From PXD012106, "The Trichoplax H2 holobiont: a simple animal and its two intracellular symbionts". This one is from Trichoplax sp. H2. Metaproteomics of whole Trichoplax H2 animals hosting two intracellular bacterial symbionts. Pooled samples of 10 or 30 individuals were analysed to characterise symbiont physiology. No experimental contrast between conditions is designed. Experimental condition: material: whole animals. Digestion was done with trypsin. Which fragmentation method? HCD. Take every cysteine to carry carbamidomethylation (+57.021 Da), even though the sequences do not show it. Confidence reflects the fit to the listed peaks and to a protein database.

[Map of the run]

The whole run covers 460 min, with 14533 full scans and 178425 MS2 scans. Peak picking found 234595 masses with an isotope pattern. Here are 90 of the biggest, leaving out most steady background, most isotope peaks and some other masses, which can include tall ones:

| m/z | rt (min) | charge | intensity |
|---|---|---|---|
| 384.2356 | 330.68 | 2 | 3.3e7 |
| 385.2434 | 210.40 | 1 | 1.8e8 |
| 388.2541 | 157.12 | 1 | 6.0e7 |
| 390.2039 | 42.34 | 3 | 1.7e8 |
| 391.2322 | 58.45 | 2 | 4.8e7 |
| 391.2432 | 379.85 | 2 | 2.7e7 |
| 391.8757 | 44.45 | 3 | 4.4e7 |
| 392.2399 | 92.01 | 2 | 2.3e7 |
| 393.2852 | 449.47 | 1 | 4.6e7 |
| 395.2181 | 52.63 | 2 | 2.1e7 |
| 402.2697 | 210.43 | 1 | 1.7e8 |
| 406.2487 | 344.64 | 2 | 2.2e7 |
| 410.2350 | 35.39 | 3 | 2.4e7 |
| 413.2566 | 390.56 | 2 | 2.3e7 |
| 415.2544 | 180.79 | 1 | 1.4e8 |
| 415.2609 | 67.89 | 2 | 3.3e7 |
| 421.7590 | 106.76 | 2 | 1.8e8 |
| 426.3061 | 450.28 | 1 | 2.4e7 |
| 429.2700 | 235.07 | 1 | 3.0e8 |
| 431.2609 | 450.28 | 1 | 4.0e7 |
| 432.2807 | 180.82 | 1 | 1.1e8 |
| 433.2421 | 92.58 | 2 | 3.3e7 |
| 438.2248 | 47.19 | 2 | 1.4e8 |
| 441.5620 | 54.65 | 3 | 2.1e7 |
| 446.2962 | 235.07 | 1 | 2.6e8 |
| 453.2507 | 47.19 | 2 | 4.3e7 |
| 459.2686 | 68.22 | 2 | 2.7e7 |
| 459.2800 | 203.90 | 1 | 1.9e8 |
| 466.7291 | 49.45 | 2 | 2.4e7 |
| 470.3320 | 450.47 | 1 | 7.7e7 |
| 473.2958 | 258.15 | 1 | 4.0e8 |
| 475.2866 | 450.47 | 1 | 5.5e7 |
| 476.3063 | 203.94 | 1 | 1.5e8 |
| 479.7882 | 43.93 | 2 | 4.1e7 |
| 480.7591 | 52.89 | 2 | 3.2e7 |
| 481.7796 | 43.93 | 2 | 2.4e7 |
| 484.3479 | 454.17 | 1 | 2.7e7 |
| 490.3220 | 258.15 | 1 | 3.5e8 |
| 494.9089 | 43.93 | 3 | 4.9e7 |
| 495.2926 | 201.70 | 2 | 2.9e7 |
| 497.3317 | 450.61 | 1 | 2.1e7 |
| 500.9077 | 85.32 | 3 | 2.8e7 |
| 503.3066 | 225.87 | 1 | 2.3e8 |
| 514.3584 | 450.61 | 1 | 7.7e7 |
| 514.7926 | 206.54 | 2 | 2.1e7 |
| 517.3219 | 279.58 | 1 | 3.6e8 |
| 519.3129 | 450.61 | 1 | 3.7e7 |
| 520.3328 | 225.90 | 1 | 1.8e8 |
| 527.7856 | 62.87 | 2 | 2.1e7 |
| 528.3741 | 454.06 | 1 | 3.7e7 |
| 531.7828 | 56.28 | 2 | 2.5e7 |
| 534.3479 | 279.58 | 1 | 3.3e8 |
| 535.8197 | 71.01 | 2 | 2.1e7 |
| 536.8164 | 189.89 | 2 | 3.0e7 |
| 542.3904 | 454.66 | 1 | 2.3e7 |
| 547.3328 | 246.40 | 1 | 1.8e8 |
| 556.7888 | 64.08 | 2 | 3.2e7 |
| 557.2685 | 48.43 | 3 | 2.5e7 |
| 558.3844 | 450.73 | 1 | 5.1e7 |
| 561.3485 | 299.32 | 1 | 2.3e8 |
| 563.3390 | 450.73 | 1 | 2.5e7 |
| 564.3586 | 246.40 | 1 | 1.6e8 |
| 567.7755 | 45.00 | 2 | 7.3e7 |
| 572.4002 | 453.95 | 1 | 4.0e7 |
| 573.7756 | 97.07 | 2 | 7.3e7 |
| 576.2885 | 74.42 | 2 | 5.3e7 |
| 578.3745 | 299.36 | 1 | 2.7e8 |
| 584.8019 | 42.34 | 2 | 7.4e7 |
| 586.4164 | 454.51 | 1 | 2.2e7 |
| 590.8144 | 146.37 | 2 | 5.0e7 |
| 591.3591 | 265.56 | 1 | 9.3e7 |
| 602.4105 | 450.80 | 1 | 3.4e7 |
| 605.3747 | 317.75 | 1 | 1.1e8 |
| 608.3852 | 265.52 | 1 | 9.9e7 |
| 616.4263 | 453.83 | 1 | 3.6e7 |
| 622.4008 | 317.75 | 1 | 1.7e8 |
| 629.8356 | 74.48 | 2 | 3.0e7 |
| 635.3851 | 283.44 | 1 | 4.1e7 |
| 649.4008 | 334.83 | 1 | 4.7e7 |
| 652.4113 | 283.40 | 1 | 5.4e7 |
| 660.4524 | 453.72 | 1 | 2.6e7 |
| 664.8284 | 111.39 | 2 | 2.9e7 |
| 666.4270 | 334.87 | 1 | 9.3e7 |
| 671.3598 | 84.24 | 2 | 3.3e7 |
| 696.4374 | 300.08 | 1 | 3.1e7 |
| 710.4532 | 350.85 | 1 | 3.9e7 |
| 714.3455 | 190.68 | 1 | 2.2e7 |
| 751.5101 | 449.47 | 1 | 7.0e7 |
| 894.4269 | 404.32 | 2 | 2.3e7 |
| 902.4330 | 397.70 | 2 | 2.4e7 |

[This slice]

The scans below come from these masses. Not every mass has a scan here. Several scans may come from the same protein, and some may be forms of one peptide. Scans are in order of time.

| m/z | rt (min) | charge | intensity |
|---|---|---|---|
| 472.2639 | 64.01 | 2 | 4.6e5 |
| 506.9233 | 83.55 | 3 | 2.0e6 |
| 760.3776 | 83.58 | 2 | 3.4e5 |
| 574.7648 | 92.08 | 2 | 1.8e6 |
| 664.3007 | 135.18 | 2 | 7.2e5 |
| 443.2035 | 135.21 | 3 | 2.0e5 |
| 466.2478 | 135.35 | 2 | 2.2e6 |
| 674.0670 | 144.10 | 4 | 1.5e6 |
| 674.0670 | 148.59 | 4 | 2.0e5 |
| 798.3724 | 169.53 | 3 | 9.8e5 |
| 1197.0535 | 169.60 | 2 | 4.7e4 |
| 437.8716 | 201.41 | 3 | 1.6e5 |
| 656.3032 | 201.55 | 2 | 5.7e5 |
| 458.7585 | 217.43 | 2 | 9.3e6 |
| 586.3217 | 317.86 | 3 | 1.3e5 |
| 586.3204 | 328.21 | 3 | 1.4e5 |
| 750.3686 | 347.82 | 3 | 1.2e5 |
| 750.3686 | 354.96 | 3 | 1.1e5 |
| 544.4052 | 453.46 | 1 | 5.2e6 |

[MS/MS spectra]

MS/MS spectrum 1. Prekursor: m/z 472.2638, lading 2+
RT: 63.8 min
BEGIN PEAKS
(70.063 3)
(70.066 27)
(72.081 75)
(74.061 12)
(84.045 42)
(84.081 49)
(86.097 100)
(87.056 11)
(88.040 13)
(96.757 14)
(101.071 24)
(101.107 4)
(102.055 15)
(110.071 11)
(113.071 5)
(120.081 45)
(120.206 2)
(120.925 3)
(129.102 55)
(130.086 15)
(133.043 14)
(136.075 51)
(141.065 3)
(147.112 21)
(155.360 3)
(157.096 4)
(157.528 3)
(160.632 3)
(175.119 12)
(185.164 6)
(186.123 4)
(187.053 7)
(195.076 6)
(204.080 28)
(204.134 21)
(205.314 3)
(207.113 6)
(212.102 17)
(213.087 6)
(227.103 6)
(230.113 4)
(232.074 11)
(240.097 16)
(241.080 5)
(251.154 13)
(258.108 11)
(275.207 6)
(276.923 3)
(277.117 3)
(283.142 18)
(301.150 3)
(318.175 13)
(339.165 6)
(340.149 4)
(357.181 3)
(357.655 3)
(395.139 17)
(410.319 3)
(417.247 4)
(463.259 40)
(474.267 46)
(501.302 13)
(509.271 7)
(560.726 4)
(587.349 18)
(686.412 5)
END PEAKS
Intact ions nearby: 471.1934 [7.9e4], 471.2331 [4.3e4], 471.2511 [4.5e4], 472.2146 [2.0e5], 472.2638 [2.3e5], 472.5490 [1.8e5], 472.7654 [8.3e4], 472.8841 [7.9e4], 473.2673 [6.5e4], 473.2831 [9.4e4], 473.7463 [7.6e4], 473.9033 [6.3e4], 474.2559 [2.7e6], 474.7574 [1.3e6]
Best hit: QEVIGVNGK, firm
Annotation:
V immonium 72.081
E-H2O immonium 84.045
K-NH3 immonium 84.081
L/I immonium 86.097
N immonium 87.056
a1 101.071
K immonium 101.107
E immonium 102.055
y1-H2O 129.102
y1-NH3 130.086
y1 147.112
internal GV 157.096
y2-H2O 186.123
y2 204.134
a2 230.113
b2-H2O 240.097
b2-NH3 241.080
b2 258.108
y3-NH3 301.150
y3 318.175
b3-H2O 339.165
b3-NH3 340.149
b3 357.181
y4 417.247
prec-H2O 2+ 463.259
y5 474.267
b5-H2O 509.271
y6 587.349
y7 686.412

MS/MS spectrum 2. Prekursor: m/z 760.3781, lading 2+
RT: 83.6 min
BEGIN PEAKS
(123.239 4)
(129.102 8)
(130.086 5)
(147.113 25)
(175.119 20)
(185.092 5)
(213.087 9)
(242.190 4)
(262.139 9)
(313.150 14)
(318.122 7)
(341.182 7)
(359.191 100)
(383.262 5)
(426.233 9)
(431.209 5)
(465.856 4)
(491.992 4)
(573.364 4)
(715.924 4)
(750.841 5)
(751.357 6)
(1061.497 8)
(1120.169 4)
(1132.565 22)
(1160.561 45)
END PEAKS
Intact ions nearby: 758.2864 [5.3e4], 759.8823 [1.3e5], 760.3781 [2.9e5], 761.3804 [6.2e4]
Best hit: LTREENNFGVPDK isolated at M+1, good
Annotation:
y1-H2O 129.102
y1-NH3 130.086
y1 147.113
internal PD-CO 185.092
internal PD 213.087
y2 262.139
y3-H2O 341.182
y3 359.191
b9 1061.497
a10 1132.565
b10 1160.561

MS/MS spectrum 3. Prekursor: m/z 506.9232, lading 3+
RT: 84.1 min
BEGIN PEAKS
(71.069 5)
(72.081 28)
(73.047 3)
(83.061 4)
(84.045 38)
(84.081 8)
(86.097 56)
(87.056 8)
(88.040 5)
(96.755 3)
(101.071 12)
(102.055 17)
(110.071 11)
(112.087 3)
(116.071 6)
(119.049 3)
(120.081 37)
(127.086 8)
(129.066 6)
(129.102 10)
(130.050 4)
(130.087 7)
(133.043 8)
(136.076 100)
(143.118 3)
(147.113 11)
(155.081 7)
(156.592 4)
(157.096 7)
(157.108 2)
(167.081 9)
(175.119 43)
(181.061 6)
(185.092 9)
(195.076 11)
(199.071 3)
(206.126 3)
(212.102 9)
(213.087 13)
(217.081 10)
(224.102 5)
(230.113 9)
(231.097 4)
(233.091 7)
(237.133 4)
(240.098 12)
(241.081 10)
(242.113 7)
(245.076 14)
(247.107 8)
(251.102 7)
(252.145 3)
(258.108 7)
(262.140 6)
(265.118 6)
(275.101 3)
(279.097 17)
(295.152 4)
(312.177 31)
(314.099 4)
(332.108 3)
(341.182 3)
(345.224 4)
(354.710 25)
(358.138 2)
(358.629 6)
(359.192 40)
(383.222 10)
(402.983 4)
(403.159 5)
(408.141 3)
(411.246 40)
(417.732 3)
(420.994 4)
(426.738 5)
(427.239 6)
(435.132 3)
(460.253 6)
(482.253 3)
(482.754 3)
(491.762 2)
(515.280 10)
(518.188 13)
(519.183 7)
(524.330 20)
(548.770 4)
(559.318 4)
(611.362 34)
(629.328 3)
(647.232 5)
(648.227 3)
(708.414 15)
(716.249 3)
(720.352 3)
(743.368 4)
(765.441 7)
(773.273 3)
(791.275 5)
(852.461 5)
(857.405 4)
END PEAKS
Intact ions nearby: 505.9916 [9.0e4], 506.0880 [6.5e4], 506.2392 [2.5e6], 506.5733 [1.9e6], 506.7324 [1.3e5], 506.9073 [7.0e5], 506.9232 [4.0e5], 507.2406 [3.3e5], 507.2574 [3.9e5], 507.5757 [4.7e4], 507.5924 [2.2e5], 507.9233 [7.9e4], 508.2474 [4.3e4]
Best hit: LTREENNFGVPDK, firm
Annotation:
V immonium 72.081
E-H2O immonium 84.045
K-NH3 immonium 84.081
L/I immonium 86.097
N immonium 87.056
D immonium 88.040
E immonium 102.055
R-NH3 immonium 112.087
F immonium 120.081
y1-H2O 129.102
y1-NH3 130.087
y1 147.113
y2 262.140
y3-H2O 341.182
internal ENN 358.138
y3 359.192
y5 515.280
b5 629.328
b6 743.368
b7 857.405
Probable second peptide in the scan: QEYDESGPSIVHR (3+, m/z 506.24): y1 175.119, b2 258.108, y2 312.177, y3 411.246, y4 524.330, y5 611.362, y6 708.414, y7 765.441

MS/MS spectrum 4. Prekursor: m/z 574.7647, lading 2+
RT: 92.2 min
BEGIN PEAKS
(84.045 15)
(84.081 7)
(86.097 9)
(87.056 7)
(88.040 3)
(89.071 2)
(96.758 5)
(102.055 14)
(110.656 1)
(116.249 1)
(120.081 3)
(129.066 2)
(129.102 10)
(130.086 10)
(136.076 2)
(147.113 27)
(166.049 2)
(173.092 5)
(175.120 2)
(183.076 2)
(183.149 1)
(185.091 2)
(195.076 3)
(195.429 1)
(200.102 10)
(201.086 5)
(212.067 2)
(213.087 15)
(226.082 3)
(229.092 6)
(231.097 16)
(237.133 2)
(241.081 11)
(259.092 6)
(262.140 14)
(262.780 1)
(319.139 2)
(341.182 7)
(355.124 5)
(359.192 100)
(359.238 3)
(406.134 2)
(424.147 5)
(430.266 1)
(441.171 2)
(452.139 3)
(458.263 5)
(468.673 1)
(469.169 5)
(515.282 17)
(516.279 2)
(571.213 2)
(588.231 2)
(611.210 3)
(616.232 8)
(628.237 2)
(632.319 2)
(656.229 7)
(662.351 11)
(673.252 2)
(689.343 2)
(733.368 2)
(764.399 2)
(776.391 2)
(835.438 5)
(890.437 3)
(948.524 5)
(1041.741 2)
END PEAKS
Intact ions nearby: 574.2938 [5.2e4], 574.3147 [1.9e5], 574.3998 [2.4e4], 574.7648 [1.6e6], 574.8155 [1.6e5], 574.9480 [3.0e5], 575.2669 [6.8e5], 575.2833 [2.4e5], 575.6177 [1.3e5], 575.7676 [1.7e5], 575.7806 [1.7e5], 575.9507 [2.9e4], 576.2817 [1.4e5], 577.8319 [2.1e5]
Relative to scan 3, the neutral mass is about 370.23 Da lighter. The peaks in common include that scan's y1, y2, y3 and y5. Moved by the same mass: that scan's b5 to 259.092 (b2 here).
Best hit: EENNFGVPDK, firm
Annotation:
E-H2O immonium 84.045
K-NH3 immonium 84.081
N immonium 87.056
D immonium 88.040
a1 102.055
F immonium 120.081
y1-H2O 129.102
y1-NH3 130.086
y1 147.113
internal PD-CO 185.091
internal PD 213.087
internal NN 229.092
a2 231.097
b2-H2O 241.081
b2 259.092
y2 262.140
internal NFG 319.139
y3-H2O 341.182
b3-H2O 355.124
y3 359.192
y4 458.263
b4-H2O 469.169
y5 515.282
b5-H2O 616.232
y6 662.351
b6-H2O 673.252
y7 776.391
y8 890.437

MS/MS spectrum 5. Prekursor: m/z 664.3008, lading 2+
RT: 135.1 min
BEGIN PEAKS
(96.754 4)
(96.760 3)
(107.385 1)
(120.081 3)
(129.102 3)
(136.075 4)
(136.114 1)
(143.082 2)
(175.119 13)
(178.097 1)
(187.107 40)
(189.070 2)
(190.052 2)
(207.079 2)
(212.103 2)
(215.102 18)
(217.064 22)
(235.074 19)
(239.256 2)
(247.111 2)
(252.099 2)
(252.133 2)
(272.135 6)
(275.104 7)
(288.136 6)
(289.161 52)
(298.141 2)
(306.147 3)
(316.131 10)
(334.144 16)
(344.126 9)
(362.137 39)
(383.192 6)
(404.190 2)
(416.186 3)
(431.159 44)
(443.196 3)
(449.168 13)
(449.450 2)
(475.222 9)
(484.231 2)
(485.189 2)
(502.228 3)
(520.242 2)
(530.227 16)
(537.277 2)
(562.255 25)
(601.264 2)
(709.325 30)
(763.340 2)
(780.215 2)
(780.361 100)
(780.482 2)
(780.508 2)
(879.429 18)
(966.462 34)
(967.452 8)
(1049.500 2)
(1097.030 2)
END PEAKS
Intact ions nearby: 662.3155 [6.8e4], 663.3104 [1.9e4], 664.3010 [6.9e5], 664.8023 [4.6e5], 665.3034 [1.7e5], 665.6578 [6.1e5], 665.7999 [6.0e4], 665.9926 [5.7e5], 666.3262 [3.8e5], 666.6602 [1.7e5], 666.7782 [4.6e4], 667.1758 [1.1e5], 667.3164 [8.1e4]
Best hit: DVM[Oxidation]SVAFSADNR, firm
Annotation:
F immonium 120.081
y1 175.119
a2 187.107
internal M[Oxidation]S-CO 207.079
b2 215.102
internal M[Oxidation]S-H2O 217.064
internal M[Oxidation]S 235.074
internal VM[Oxidation] 247.111
y2-NH3 272.135
internal AFS-H2O 288.136
y2 289.161
b3-CH4SO 298.141
internal AFS 306.147
a3 334.144
b3-H2O 344.126
b3 362.137
y3 404.190
b4-H2O 431.159
b4 449.168
y4 475.222
b5-H2O 530.227
y5 562.255
b6-H2O 601.264
y6 709.325
y7-NH3 763.340
y7 780.361
y8 879.429
y9 966.462
y10-CH4SO 1049.500

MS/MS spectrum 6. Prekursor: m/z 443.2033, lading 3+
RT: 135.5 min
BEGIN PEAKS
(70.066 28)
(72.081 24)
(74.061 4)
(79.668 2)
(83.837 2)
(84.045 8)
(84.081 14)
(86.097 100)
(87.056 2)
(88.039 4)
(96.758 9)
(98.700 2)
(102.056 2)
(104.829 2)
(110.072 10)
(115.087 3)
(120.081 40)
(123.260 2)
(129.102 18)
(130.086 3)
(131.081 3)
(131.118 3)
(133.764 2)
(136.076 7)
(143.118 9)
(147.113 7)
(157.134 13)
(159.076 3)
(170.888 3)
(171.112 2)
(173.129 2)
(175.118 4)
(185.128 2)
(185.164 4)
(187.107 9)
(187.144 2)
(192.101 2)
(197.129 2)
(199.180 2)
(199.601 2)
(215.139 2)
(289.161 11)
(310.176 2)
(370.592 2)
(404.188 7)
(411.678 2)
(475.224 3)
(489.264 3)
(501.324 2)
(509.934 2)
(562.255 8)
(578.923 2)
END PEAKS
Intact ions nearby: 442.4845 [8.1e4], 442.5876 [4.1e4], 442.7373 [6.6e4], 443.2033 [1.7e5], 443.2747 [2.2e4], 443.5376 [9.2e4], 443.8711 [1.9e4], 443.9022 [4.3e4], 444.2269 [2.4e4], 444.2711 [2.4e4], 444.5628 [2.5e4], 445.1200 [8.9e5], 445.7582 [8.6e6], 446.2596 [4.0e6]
The same neutral mass as scan 5, at another charge and at about the same time. The peaks in common include scan 5's y1, y2, y3, y4 and y5.
Best hit: DVM[Oxidation]SVAFSADNR, good
Annotation:
V immonium 72.081
N immonium 87.056
a1 88.039
F immonium 120.081
y1 175.118
a2 187.107
y2 289.161
y3 404.188
y4 475.224
y5 562.255

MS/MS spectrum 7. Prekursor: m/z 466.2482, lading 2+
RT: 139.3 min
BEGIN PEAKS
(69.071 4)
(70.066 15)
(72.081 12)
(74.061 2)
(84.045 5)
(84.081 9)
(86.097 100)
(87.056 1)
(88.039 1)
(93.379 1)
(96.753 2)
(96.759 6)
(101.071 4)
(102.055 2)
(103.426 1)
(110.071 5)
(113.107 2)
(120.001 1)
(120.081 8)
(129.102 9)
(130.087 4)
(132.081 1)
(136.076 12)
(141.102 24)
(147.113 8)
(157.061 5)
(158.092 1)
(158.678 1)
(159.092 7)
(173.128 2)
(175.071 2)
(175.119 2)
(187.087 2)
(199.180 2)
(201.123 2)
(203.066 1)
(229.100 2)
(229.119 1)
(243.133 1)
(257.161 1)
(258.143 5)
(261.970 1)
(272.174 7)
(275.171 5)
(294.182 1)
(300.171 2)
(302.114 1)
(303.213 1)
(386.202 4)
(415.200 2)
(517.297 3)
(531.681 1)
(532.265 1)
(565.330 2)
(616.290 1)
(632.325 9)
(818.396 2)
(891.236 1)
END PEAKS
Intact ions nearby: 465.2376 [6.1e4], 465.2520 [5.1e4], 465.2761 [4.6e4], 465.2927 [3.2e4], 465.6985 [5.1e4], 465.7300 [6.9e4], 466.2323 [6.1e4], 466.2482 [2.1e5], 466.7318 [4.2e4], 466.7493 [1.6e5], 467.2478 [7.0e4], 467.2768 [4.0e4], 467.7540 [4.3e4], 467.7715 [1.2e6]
Best hit: IWDLEQK, firm
Annotation:
E-H2O immonium 84.045
K-NH3 immonium 84.081
L/I immonium 86.097
D immonium 88.039
Q immonium 101.071
E immonium 102.055
y1-H2O 129.102
y1-NH3 130.087
y1 147.113
W immonium 159.092
internal DL-CO 201.123
internal DL 229.119
internal LE 243.133
y2-H2O 257.161
y2-NH3 258.143
a2 272.174
y2 275.171
b2 300.171
internal WD 302.114
y3-H2O 386.202
b3 415.200
y4 517.297
y5 632.325
y6 818.396

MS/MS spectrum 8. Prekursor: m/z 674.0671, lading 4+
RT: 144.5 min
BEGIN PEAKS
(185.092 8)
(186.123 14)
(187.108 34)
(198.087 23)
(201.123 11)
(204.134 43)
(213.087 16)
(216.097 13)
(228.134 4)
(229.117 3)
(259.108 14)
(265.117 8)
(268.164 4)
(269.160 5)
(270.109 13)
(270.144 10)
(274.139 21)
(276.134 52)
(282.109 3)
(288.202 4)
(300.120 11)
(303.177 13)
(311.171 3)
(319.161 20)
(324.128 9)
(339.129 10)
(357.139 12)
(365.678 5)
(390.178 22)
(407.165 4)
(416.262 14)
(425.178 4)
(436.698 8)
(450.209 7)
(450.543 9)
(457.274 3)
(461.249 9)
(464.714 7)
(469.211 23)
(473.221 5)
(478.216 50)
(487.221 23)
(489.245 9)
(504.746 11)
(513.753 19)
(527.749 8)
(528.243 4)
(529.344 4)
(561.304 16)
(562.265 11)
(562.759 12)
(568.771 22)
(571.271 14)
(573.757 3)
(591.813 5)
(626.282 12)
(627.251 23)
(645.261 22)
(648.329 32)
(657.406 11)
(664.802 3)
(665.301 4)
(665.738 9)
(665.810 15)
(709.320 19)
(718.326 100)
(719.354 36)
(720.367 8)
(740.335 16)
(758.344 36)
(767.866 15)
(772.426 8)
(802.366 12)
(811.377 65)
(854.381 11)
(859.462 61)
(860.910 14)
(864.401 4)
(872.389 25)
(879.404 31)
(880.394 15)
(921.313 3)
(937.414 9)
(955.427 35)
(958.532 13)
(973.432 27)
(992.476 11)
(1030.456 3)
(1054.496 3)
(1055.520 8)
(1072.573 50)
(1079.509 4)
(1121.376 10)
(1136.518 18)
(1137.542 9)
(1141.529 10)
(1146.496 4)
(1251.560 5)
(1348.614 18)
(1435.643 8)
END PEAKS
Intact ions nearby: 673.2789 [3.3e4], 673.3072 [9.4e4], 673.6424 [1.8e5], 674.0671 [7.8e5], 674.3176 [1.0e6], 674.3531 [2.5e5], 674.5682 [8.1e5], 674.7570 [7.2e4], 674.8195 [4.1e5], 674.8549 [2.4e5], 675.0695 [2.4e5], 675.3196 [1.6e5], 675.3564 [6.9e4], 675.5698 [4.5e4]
Best hit: EGHTGYLNTVSVSPDGSLCASGGKDGK, firm
Annotation:
internal SP 185.092
y2-H2O 186.123
y2-NH3 187.108
internal NT-H2O 198.087
internal TV 201.123
y2 204.134
internal PD 213.087
internal NT 216.097
internal LN 228.134
internal PDG 270.109
internal SVS 274.139
internal SPD-H2O 282.109
internal SPD 300.120
y3 319.161
b3 324.128
internal SPDG 357.139
b4-H2O 407.165
b4 425.178
b8 2+ 436.698
y14 3+ 450.209
y14 3+ iso1 450.543
b9-H2O 2+ 478.216
b9 2+ 487.221
b10-H2O 2+ 527.749
b10-NH3 2+ 528.243
y12 2+ 568.771
b11-H2O 2+ 571.271
y13 2+ 626.282
b6-H2O 627.251
b6 645.261
y7 648.329
b13-NH3 2+ 664.802
b13-NH3 2+ iso1 665.301
y14-H2O 2+ 665.810
y15-H2O 2+ 709.320
y15 2+ 718.326
b7-H2O 740.335
b7 758.344
y16 2+ 767.866
y17-H2O 2+ 802.366
y17 2+ 811.377
b8-H2O 854.381
y18 2+ 860.910
b8 872.389
y9 879.404
b9-H2O 955.427
b9 973.432
y10 992.476
b10-H2O 1054.496
y11 1079.509
b11-H2O 1141.529
y13 1251.560
y14 1348.614
y15 1435.643

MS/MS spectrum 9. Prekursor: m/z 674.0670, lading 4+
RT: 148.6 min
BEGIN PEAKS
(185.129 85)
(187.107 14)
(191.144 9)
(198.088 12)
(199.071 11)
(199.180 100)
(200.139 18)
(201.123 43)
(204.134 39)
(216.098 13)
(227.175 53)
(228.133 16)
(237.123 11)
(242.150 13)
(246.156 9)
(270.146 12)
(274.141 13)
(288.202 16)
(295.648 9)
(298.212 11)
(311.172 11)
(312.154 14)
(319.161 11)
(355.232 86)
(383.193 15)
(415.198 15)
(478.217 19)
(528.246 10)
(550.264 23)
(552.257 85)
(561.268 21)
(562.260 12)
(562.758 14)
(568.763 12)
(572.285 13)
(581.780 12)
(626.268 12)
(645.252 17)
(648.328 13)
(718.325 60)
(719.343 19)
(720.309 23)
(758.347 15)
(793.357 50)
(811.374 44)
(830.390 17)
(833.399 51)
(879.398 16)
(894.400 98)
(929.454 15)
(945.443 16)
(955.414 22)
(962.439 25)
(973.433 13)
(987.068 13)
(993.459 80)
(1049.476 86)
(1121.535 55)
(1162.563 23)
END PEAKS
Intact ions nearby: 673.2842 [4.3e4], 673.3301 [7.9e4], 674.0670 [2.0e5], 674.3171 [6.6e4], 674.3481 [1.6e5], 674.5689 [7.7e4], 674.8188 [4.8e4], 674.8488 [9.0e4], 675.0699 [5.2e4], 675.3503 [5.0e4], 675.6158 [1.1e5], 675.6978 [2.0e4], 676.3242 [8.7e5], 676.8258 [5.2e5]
The same precursor as scan 8, but 4 min later. Shared peaks include scan 8's b9, y2, y3, y7, y9, y12 2+, y15 2+ and y17 2+.
Best hit: EGHTGYLNTVSVSPDGSLCASGGKDGK, good
Annotation:
y2-NH3 187.107
y2 204.134
y3 319.161
b9-H2O 2+ 478.217
b10-NH3 2+ 528.246
y12 2+ 568.763
b6 645.252
y7 648.328
y15 2+ 718.325
b7 758.347
y17 2+ 811.374
y9 879.398
a9 945.443
b9-H2O 955.414
b9 973.433

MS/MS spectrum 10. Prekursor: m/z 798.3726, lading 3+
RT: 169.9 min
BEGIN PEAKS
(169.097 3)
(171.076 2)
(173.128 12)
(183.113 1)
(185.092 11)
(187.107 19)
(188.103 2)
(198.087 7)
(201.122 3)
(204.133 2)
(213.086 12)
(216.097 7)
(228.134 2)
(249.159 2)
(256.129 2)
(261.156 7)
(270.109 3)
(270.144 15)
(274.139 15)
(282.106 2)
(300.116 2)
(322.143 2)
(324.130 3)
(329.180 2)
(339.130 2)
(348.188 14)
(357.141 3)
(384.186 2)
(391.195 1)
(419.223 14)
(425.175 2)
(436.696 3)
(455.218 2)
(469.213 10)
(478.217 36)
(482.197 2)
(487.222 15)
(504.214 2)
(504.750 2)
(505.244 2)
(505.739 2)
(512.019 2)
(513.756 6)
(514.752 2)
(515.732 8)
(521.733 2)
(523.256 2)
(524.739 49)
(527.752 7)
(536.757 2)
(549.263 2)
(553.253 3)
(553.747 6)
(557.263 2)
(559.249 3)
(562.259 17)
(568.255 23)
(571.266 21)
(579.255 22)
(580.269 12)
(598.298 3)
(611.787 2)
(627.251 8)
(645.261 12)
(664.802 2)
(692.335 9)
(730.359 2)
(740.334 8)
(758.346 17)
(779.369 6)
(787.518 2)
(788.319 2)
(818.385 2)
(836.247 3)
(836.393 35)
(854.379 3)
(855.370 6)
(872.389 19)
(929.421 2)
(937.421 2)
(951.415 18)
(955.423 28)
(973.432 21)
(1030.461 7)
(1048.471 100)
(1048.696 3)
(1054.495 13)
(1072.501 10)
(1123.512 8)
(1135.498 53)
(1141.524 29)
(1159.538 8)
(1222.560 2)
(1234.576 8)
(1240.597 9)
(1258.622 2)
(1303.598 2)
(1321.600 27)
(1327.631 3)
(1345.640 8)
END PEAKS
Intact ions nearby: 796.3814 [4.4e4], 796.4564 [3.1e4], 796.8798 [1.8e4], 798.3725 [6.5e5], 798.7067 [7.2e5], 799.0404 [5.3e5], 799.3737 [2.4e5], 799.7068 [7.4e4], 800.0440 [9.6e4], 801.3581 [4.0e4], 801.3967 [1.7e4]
Against scan 9, this peptide measures about 300.14 Da lighter. Shared peaks include scan 9's b6, b7, b9 and y2. Shifted by that mass, divided by the ion's charge: scan 9's y7 to 348.188 (y4 here), y9 to 579.255 (y6 here), y15 2+ to 568.255 (y12 2+ here).
Best hit: EGHTGYLNTVSVSPDGSLCASGGK, firm
Annotation:
internal TV-CO 173.128
internal TV-H2O 183.113
internal SP 185.092
y2-NH3 187.107
internal NT-CO 188.103
internal NT-H2O 198.087
internal TV 201.122
y2 204.133
internal PD 213.086
internal NT 216.097
internal LN 228.134
internal SVS-H2O 256.129
y3 261.156
internal PDG 270.109
internal SVS 274.139
internal SPD-H2O 282.106
internal SPD 300.116
b3 324.130
internal LNT 329.180
y4 348.188
internal SPDG 357.141
internal YLN 391.195
y5 419.223
b4 425.175
b8 2+ 436.696
b9-H2O 2+ 478.217
b5 482.197
b9 2+ 487.222
y11-H2O 2+ 515.732
y11 2+ 524.739
b10-H2O 2+ 527.752
b10 2+ 536.757
y12-H2O 2+ 559.249
y12 2+ 568.255
b11-H2O 2+ 571.266
y6 579.255
b11 2+ 580.269
b6-H2O 627.251
b6 645.261
b13-NH3 2+ 664.802
y7 692.335
b7-H2O 740.334
b7 758.346
y8 779.369
y17 2+ 818.385
y9 836.393
b8-H2O 854.379
b8-NH3 855.370
b8 872.389
y10 951.415
b9-H2O 955.423
b9 973.432
y11-H2O 1030.461
y11 1048.471
b10-H2O 1054.495
b10 1072.501
y23-H2O 2+ 1123.512
y12 1135.498
b11-H2O 1141.524
b11 1159.538
y13 1234.576
b12-H2O 1240.597
y14-H2O 1303.598
y14 1321.600
b13-H2O 1327.631
b13 1345.640

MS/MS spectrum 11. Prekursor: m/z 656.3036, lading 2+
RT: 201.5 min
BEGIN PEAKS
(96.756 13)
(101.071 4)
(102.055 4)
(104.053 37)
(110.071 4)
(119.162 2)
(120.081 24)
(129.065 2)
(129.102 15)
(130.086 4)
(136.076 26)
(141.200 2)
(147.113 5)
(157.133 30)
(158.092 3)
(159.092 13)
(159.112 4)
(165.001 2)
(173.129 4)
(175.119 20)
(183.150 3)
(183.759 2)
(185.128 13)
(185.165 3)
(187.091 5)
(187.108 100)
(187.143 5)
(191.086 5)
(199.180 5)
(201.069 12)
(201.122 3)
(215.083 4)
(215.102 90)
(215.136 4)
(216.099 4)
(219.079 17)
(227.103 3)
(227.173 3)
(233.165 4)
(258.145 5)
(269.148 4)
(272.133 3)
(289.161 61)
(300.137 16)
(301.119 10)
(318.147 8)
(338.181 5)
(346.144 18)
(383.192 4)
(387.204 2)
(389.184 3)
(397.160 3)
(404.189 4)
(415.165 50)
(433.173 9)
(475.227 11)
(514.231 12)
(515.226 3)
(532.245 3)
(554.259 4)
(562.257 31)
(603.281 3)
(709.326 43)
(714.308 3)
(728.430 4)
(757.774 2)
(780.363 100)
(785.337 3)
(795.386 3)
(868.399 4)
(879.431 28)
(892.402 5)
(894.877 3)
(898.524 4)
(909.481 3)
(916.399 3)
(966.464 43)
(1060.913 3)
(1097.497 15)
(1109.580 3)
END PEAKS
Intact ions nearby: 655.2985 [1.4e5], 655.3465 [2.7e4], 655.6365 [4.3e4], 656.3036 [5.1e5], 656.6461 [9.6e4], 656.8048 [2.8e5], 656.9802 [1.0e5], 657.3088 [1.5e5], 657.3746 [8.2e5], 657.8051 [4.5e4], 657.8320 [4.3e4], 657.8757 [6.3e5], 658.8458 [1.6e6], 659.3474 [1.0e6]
Against scan 5, the neutral mass is about 15.99 Da lighter. Recurring here: scan 5's y2, y3, y4, y5, y6, y7, y8 and y9. Shifted by that mass: scan 5's b3 to 346.144, b4 to 433.173.
Best hit: DVMSVAFSADNR, firm
Annotation:
M immonium 104.053
F immonium 120.081
y1-NH3 158.092
y1 175.119
a2 187.108
internal MS-CO 191.086
internal MS-H2O 201.069
b2 215.102
internal MS 219.079
internal SVA 258.145
y2-NH3 272.133
y2 289.161
a3 318.147
b3 346.144
internal MSVA 389.184
y3 404.189
b4-H2O 415.165
b4 433.173
y4 475.227
b5-H2O 514.231
b5 532.245
y5 562.257
b6 603.281
y6 709.326
y7 780.363
y8 879.431
y9 966.464
y10 1097.497

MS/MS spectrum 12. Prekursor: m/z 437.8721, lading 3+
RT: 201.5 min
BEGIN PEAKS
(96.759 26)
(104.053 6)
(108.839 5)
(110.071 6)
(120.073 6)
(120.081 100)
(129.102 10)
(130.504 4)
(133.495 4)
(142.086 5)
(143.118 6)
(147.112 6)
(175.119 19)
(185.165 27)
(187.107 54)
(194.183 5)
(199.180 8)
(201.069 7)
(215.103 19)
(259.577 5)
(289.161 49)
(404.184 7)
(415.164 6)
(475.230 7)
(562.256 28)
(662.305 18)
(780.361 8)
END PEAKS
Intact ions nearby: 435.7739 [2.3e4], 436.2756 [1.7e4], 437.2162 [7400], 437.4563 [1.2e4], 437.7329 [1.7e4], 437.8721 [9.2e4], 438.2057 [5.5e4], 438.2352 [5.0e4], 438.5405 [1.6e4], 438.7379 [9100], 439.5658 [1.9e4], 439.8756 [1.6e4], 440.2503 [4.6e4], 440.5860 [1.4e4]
Same neutral mass as scan 11, at another charge and at about the same time. The peaks in common include scan 11's b2, y1, y2, y3, y4, y5 and y7.
Best hit: DVMSVAFSADNR, firm
Annotation:
M immonium 104.053
F immonium 120.081
y1 175.119
a2 187.107
b2 215.103
y2 289.161
y3 404.184
b4-H2O 415.164
y4 475.230
y5 562.256
y7 780.361

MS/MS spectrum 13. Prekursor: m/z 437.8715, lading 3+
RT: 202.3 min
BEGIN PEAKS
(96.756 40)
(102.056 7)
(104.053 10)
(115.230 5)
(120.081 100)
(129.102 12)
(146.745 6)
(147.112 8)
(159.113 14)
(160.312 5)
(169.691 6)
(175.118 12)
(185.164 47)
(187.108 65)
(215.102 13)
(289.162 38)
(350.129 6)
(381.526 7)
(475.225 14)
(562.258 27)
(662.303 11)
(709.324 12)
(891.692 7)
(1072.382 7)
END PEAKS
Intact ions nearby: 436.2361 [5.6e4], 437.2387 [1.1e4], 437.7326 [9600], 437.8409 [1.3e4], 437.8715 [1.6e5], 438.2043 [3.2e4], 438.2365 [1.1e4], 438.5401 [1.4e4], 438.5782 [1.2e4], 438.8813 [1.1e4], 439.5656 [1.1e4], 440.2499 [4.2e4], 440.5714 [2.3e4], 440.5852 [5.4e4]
Same neutral mass as scan 11, at another charge. Shared peaks include that scan's b2, y1, y2, y4, y5 and y6.
Best hit: DVMSVAFSADNR, firm
Annotation:
M immonium 104.053
F immonium 120.081
y1 175.118
a2 187.108
b2 215.102
y2 289.162
y4 475.225
y5 562.258
y6 709.324

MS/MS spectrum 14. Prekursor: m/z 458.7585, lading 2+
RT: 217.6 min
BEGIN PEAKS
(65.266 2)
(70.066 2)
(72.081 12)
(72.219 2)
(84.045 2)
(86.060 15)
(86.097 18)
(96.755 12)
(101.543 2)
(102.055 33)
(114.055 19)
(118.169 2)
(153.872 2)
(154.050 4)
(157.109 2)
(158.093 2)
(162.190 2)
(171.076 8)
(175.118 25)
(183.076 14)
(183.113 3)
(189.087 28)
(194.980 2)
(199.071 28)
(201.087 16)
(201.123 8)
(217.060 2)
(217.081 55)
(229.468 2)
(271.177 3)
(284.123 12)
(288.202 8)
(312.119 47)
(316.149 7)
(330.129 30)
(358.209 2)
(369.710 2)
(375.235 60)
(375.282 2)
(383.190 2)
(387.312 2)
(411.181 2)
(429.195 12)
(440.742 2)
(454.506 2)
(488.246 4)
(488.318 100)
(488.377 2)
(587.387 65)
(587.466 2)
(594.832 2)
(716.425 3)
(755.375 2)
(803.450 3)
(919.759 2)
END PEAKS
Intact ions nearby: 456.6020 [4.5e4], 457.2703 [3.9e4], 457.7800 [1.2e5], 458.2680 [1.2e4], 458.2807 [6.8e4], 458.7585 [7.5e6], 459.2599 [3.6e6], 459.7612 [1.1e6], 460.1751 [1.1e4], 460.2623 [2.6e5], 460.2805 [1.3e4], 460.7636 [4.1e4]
Best hit: [Acetyl]-ASEVISLR, firm
Annotation:
V immonium 72.081
E-H2O immonium 84.045
a1 86.060
L/I immonium 86.097
E immonium 102.055
b1 114.055
y1-H2O 157.109
y1-NH3 158.093
y1 175.118
b2-H2O 183.076
internal IS-H2O 183.113
internal SE-CO 189.087
internal SE-H2O 199.071
b2 201.087
internal IS 201.123
internal SE 217.081
y2-NH3 271.177
y2 288.202
b3-H2O 312.119
internal SEV 316.149
b3 330.129
y3-NH3 358.209
y3 375.235
b4 429.195
y4 488.318
y5 587.387
y6 716.425

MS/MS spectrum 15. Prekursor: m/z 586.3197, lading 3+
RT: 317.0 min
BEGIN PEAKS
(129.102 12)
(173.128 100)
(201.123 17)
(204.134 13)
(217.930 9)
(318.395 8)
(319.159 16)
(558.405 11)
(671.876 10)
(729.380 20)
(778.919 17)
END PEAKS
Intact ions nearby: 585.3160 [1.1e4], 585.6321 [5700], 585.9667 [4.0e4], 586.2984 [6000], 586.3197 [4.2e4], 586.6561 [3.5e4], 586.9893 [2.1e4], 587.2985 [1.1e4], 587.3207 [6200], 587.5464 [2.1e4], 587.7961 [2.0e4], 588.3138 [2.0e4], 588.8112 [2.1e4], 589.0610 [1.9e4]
Best hit: SLVDELRQEVIGVN[Deamidated]GK, good
Annotation:
y1-H2O 129.102
a2 173.128
b2 201.123
y2 204.134
y3 319.159
y12 2+ 671.876
y13 2+ 729.380
y14 2+ 778.919

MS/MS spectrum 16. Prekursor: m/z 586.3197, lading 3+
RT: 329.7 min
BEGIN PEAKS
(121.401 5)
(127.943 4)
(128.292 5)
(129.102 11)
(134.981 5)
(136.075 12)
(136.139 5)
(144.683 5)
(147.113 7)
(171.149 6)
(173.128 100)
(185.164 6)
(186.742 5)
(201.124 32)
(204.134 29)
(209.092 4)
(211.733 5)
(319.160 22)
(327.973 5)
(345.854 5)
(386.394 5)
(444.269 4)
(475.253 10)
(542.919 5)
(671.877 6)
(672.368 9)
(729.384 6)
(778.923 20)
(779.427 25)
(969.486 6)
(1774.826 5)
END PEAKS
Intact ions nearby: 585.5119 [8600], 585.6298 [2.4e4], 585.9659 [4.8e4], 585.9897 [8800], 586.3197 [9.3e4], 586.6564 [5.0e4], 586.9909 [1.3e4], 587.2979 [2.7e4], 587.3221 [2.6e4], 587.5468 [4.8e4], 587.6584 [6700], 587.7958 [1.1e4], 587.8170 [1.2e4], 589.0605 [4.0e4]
The same precursor as scan 15, but 13 min later. Shared peaks include scan 15's b2, y2, y3, y12 2+, y13 2+ and y14 2+.
Best hit: SLVDELRQEVIGVN[Deamidated]GK, good
Annotation:
y1-H2O 129.102
y1 147.113
a2 173.128
b2 201.124
y2 204.134
y3 319.160
y5 475.253
y12 2+ 671.877
y13 2+ 729.384
y14 2+ 778.923
y14 2+ iso1 779.427

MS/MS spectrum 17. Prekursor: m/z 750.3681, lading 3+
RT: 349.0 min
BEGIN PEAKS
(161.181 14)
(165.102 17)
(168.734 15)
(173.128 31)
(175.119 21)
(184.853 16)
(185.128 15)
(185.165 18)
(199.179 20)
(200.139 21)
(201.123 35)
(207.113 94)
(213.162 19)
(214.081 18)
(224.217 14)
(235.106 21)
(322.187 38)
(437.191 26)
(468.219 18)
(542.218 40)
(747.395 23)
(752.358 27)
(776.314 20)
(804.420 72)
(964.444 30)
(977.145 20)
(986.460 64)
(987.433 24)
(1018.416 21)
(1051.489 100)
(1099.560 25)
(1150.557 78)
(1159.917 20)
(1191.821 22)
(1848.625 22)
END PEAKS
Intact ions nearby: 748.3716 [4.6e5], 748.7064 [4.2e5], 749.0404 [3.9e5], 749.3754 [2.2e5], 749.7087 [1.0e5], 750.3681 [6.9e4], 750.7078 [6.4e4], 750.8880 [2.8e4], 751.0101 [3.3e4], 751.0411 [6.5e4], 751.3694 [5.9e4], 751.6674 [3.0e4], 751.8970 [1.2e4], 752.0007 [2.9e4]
Best hit: FSPNQSDPLIVSCGWDSLVK, good
Annotation:
internal SL-CO 173.128
internal SL 201.123
a2 207.113
b2 235.106
internal PNQSD 542.218
y6 747.395
b7 776.314
y7 804.420
y8 964.444
b9 986.460
y9 1051.489
b10 1099.560
y10 1150.557

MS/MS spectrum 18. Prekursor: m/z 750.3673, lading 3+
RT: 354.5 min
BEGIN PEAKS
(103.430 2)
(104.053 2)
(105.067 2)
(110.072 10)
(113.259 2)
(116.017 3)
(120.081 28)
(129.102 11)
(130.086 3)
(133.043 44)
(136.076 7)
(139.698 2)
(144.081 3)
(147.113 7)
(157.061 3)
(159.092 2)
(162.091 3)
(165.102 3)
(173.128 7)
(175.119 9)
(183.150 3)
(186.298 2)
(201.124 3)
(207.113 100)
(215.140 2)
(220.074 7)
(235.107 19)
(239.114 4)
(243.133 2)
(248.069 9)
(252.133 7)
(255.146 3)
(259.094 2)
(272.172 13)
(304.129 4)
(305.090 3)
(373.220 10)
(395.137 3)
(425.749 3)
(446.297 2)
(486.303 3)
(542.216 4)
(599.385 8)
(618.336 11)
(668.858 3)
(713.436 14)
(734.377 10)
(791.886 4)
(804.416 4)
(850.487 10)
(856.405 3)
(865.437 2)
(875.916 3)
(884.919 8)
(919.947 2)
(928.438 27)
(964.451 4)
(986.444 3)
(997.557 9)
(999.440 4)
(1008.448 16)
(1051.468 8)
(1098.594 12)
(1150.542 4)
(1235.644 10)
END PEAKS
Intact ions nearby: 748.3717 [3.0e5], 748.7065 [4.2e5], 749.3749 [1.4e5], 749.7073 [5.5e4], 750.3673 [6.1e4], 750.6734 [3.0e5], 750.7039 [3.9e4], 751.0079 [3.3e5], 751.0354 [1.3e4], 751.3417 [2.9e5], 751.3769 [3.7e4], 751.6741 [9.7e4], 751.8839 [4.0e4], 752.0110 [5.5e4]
The same precursor as scan 17, but 6 min later. The peaks in common include scan 17's b2, b9, y7, y8, y9 and y10.
Best hit: FSPNQSDPLIVSCGWDSLVK, good
Annotation:
F immonium 120.081
y1-H2O 129.102
y1-NH3 130.086
C(cam) immonium 133.043
y1 147.113
W immonium 159.092
a2 207.113
y4-NH3 2+ 215.140
b2 235.107
internal SCG 305.090
y4 446.297
internal PNQSD 542.216
y7 804.416
y8 964.451
b9 986.444
y9 1051.468
y10 1150.542
Probable second peptide in the scan: SFCSGEDMTHTFHNLLTPR (3+, m/z 750.67): y1 175.119, b3 395.137, y5 599.385, y7 850.487, y9 1098.594

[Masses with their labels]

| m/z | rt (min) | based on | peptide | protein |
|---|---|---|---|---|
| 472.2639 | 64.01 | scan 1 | QEVIGVNGK | Small ribosomal subunit protein RACK1 (B3RW27) |
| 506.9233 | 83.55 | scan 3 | LTREENNFGVPDK | Small ribosomal subunit protein RACK1 (B3RW27) |
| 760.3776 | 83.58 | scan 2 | LTREENNFGVPDK isolated at M+1 | Small ribosomal subunit protein RACK1 (B3RW27) |
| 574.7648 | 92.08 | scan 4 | EENNFGVPDK | Small ribosomal subunit protein RACK1 (B3RW27) |
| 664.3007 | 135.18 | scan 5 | DVM[Oxidation]SVAFSADNR | Small ribosomal subunit protein RACK1 (B3RW27) |
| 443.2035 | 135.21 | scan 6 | DVM[Oxidation]SVAFSADNR | Small ribosomal subunit protein RACK1 (B3RW27) |
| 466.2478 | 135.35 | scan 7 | IWDLEQK | Small ribosomal subunit protein RACK1 (B3RW27) |
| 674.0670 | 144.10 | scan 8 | EGHTGYLNTVSVSPDGSLCASGGKDGK | Small ribosomal subunit protein RACK1 (B3RW27) |
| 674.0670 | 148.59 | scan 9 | EGHTGYLNTVSVSPDGSLCASGGKDGK | Small ribosomal subunit protein RACK1 (B3RW27) |
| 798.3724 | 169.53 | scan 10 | EGHTGYLNTVSVSPDGSLCASGGK | Small ribosomal subunit protein RACK1 (B3RW27) |
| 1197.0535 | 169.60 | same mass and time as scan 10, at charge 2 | EGHTGYLNTVSVSPDGSLCASGGK | Small ribosomal subunit protein RACK1 (B3RW27) |
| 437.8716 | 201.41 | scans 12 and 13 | DVMSVAFSADNR | Small ribosomal subunit protein RACK1 (B3RW27) |
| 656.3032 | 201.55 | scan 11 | DVMSVAFSADNR | Small ribosomal subunit protein RACK1 (B3RW27) |
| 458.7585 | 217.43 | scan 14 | [Acetyl]-ASEVISLR | Small ribosomal subunit protein RACK1 (B3RW27) |
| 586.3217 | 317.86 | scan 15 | SLVDELRQEVIGVN[Deamidated]GK | Small ribosomal subunit protein RACK1 (B3RW27) |
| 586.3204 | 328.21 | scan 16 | SLVDELRQEVIGVN[Deamidated]GK | Small ribosomal subunit protein RACK1 (B3RW27) |
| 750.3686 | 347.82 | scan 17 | FSPNQSDPLIVSCGWDSLVK | Small ribosomal subunit protein RACK1 (B3RW27) |
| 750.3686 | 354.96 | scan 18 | FSPNQSDPLIVSCGWDSLVK | Small ribosomal subunit protein RACK1 (B3RW27) |
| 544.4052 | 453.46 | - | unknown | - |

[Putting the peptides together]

- Scans 1, 2, 3, 4, 5, 6, 7, 8, 9, 10, 11, 12, 13, 14, 15, 16, 17 and 18: 10 peptides of Small ribosomal subunit protein RACK1 (TRIADDRAFT_37621, B3RW27, Trichoplax adhaerens). These scans cover residues 2-9, 46-58, 108-119, 157-176, 190-216 and 259-281 of its 322 residues.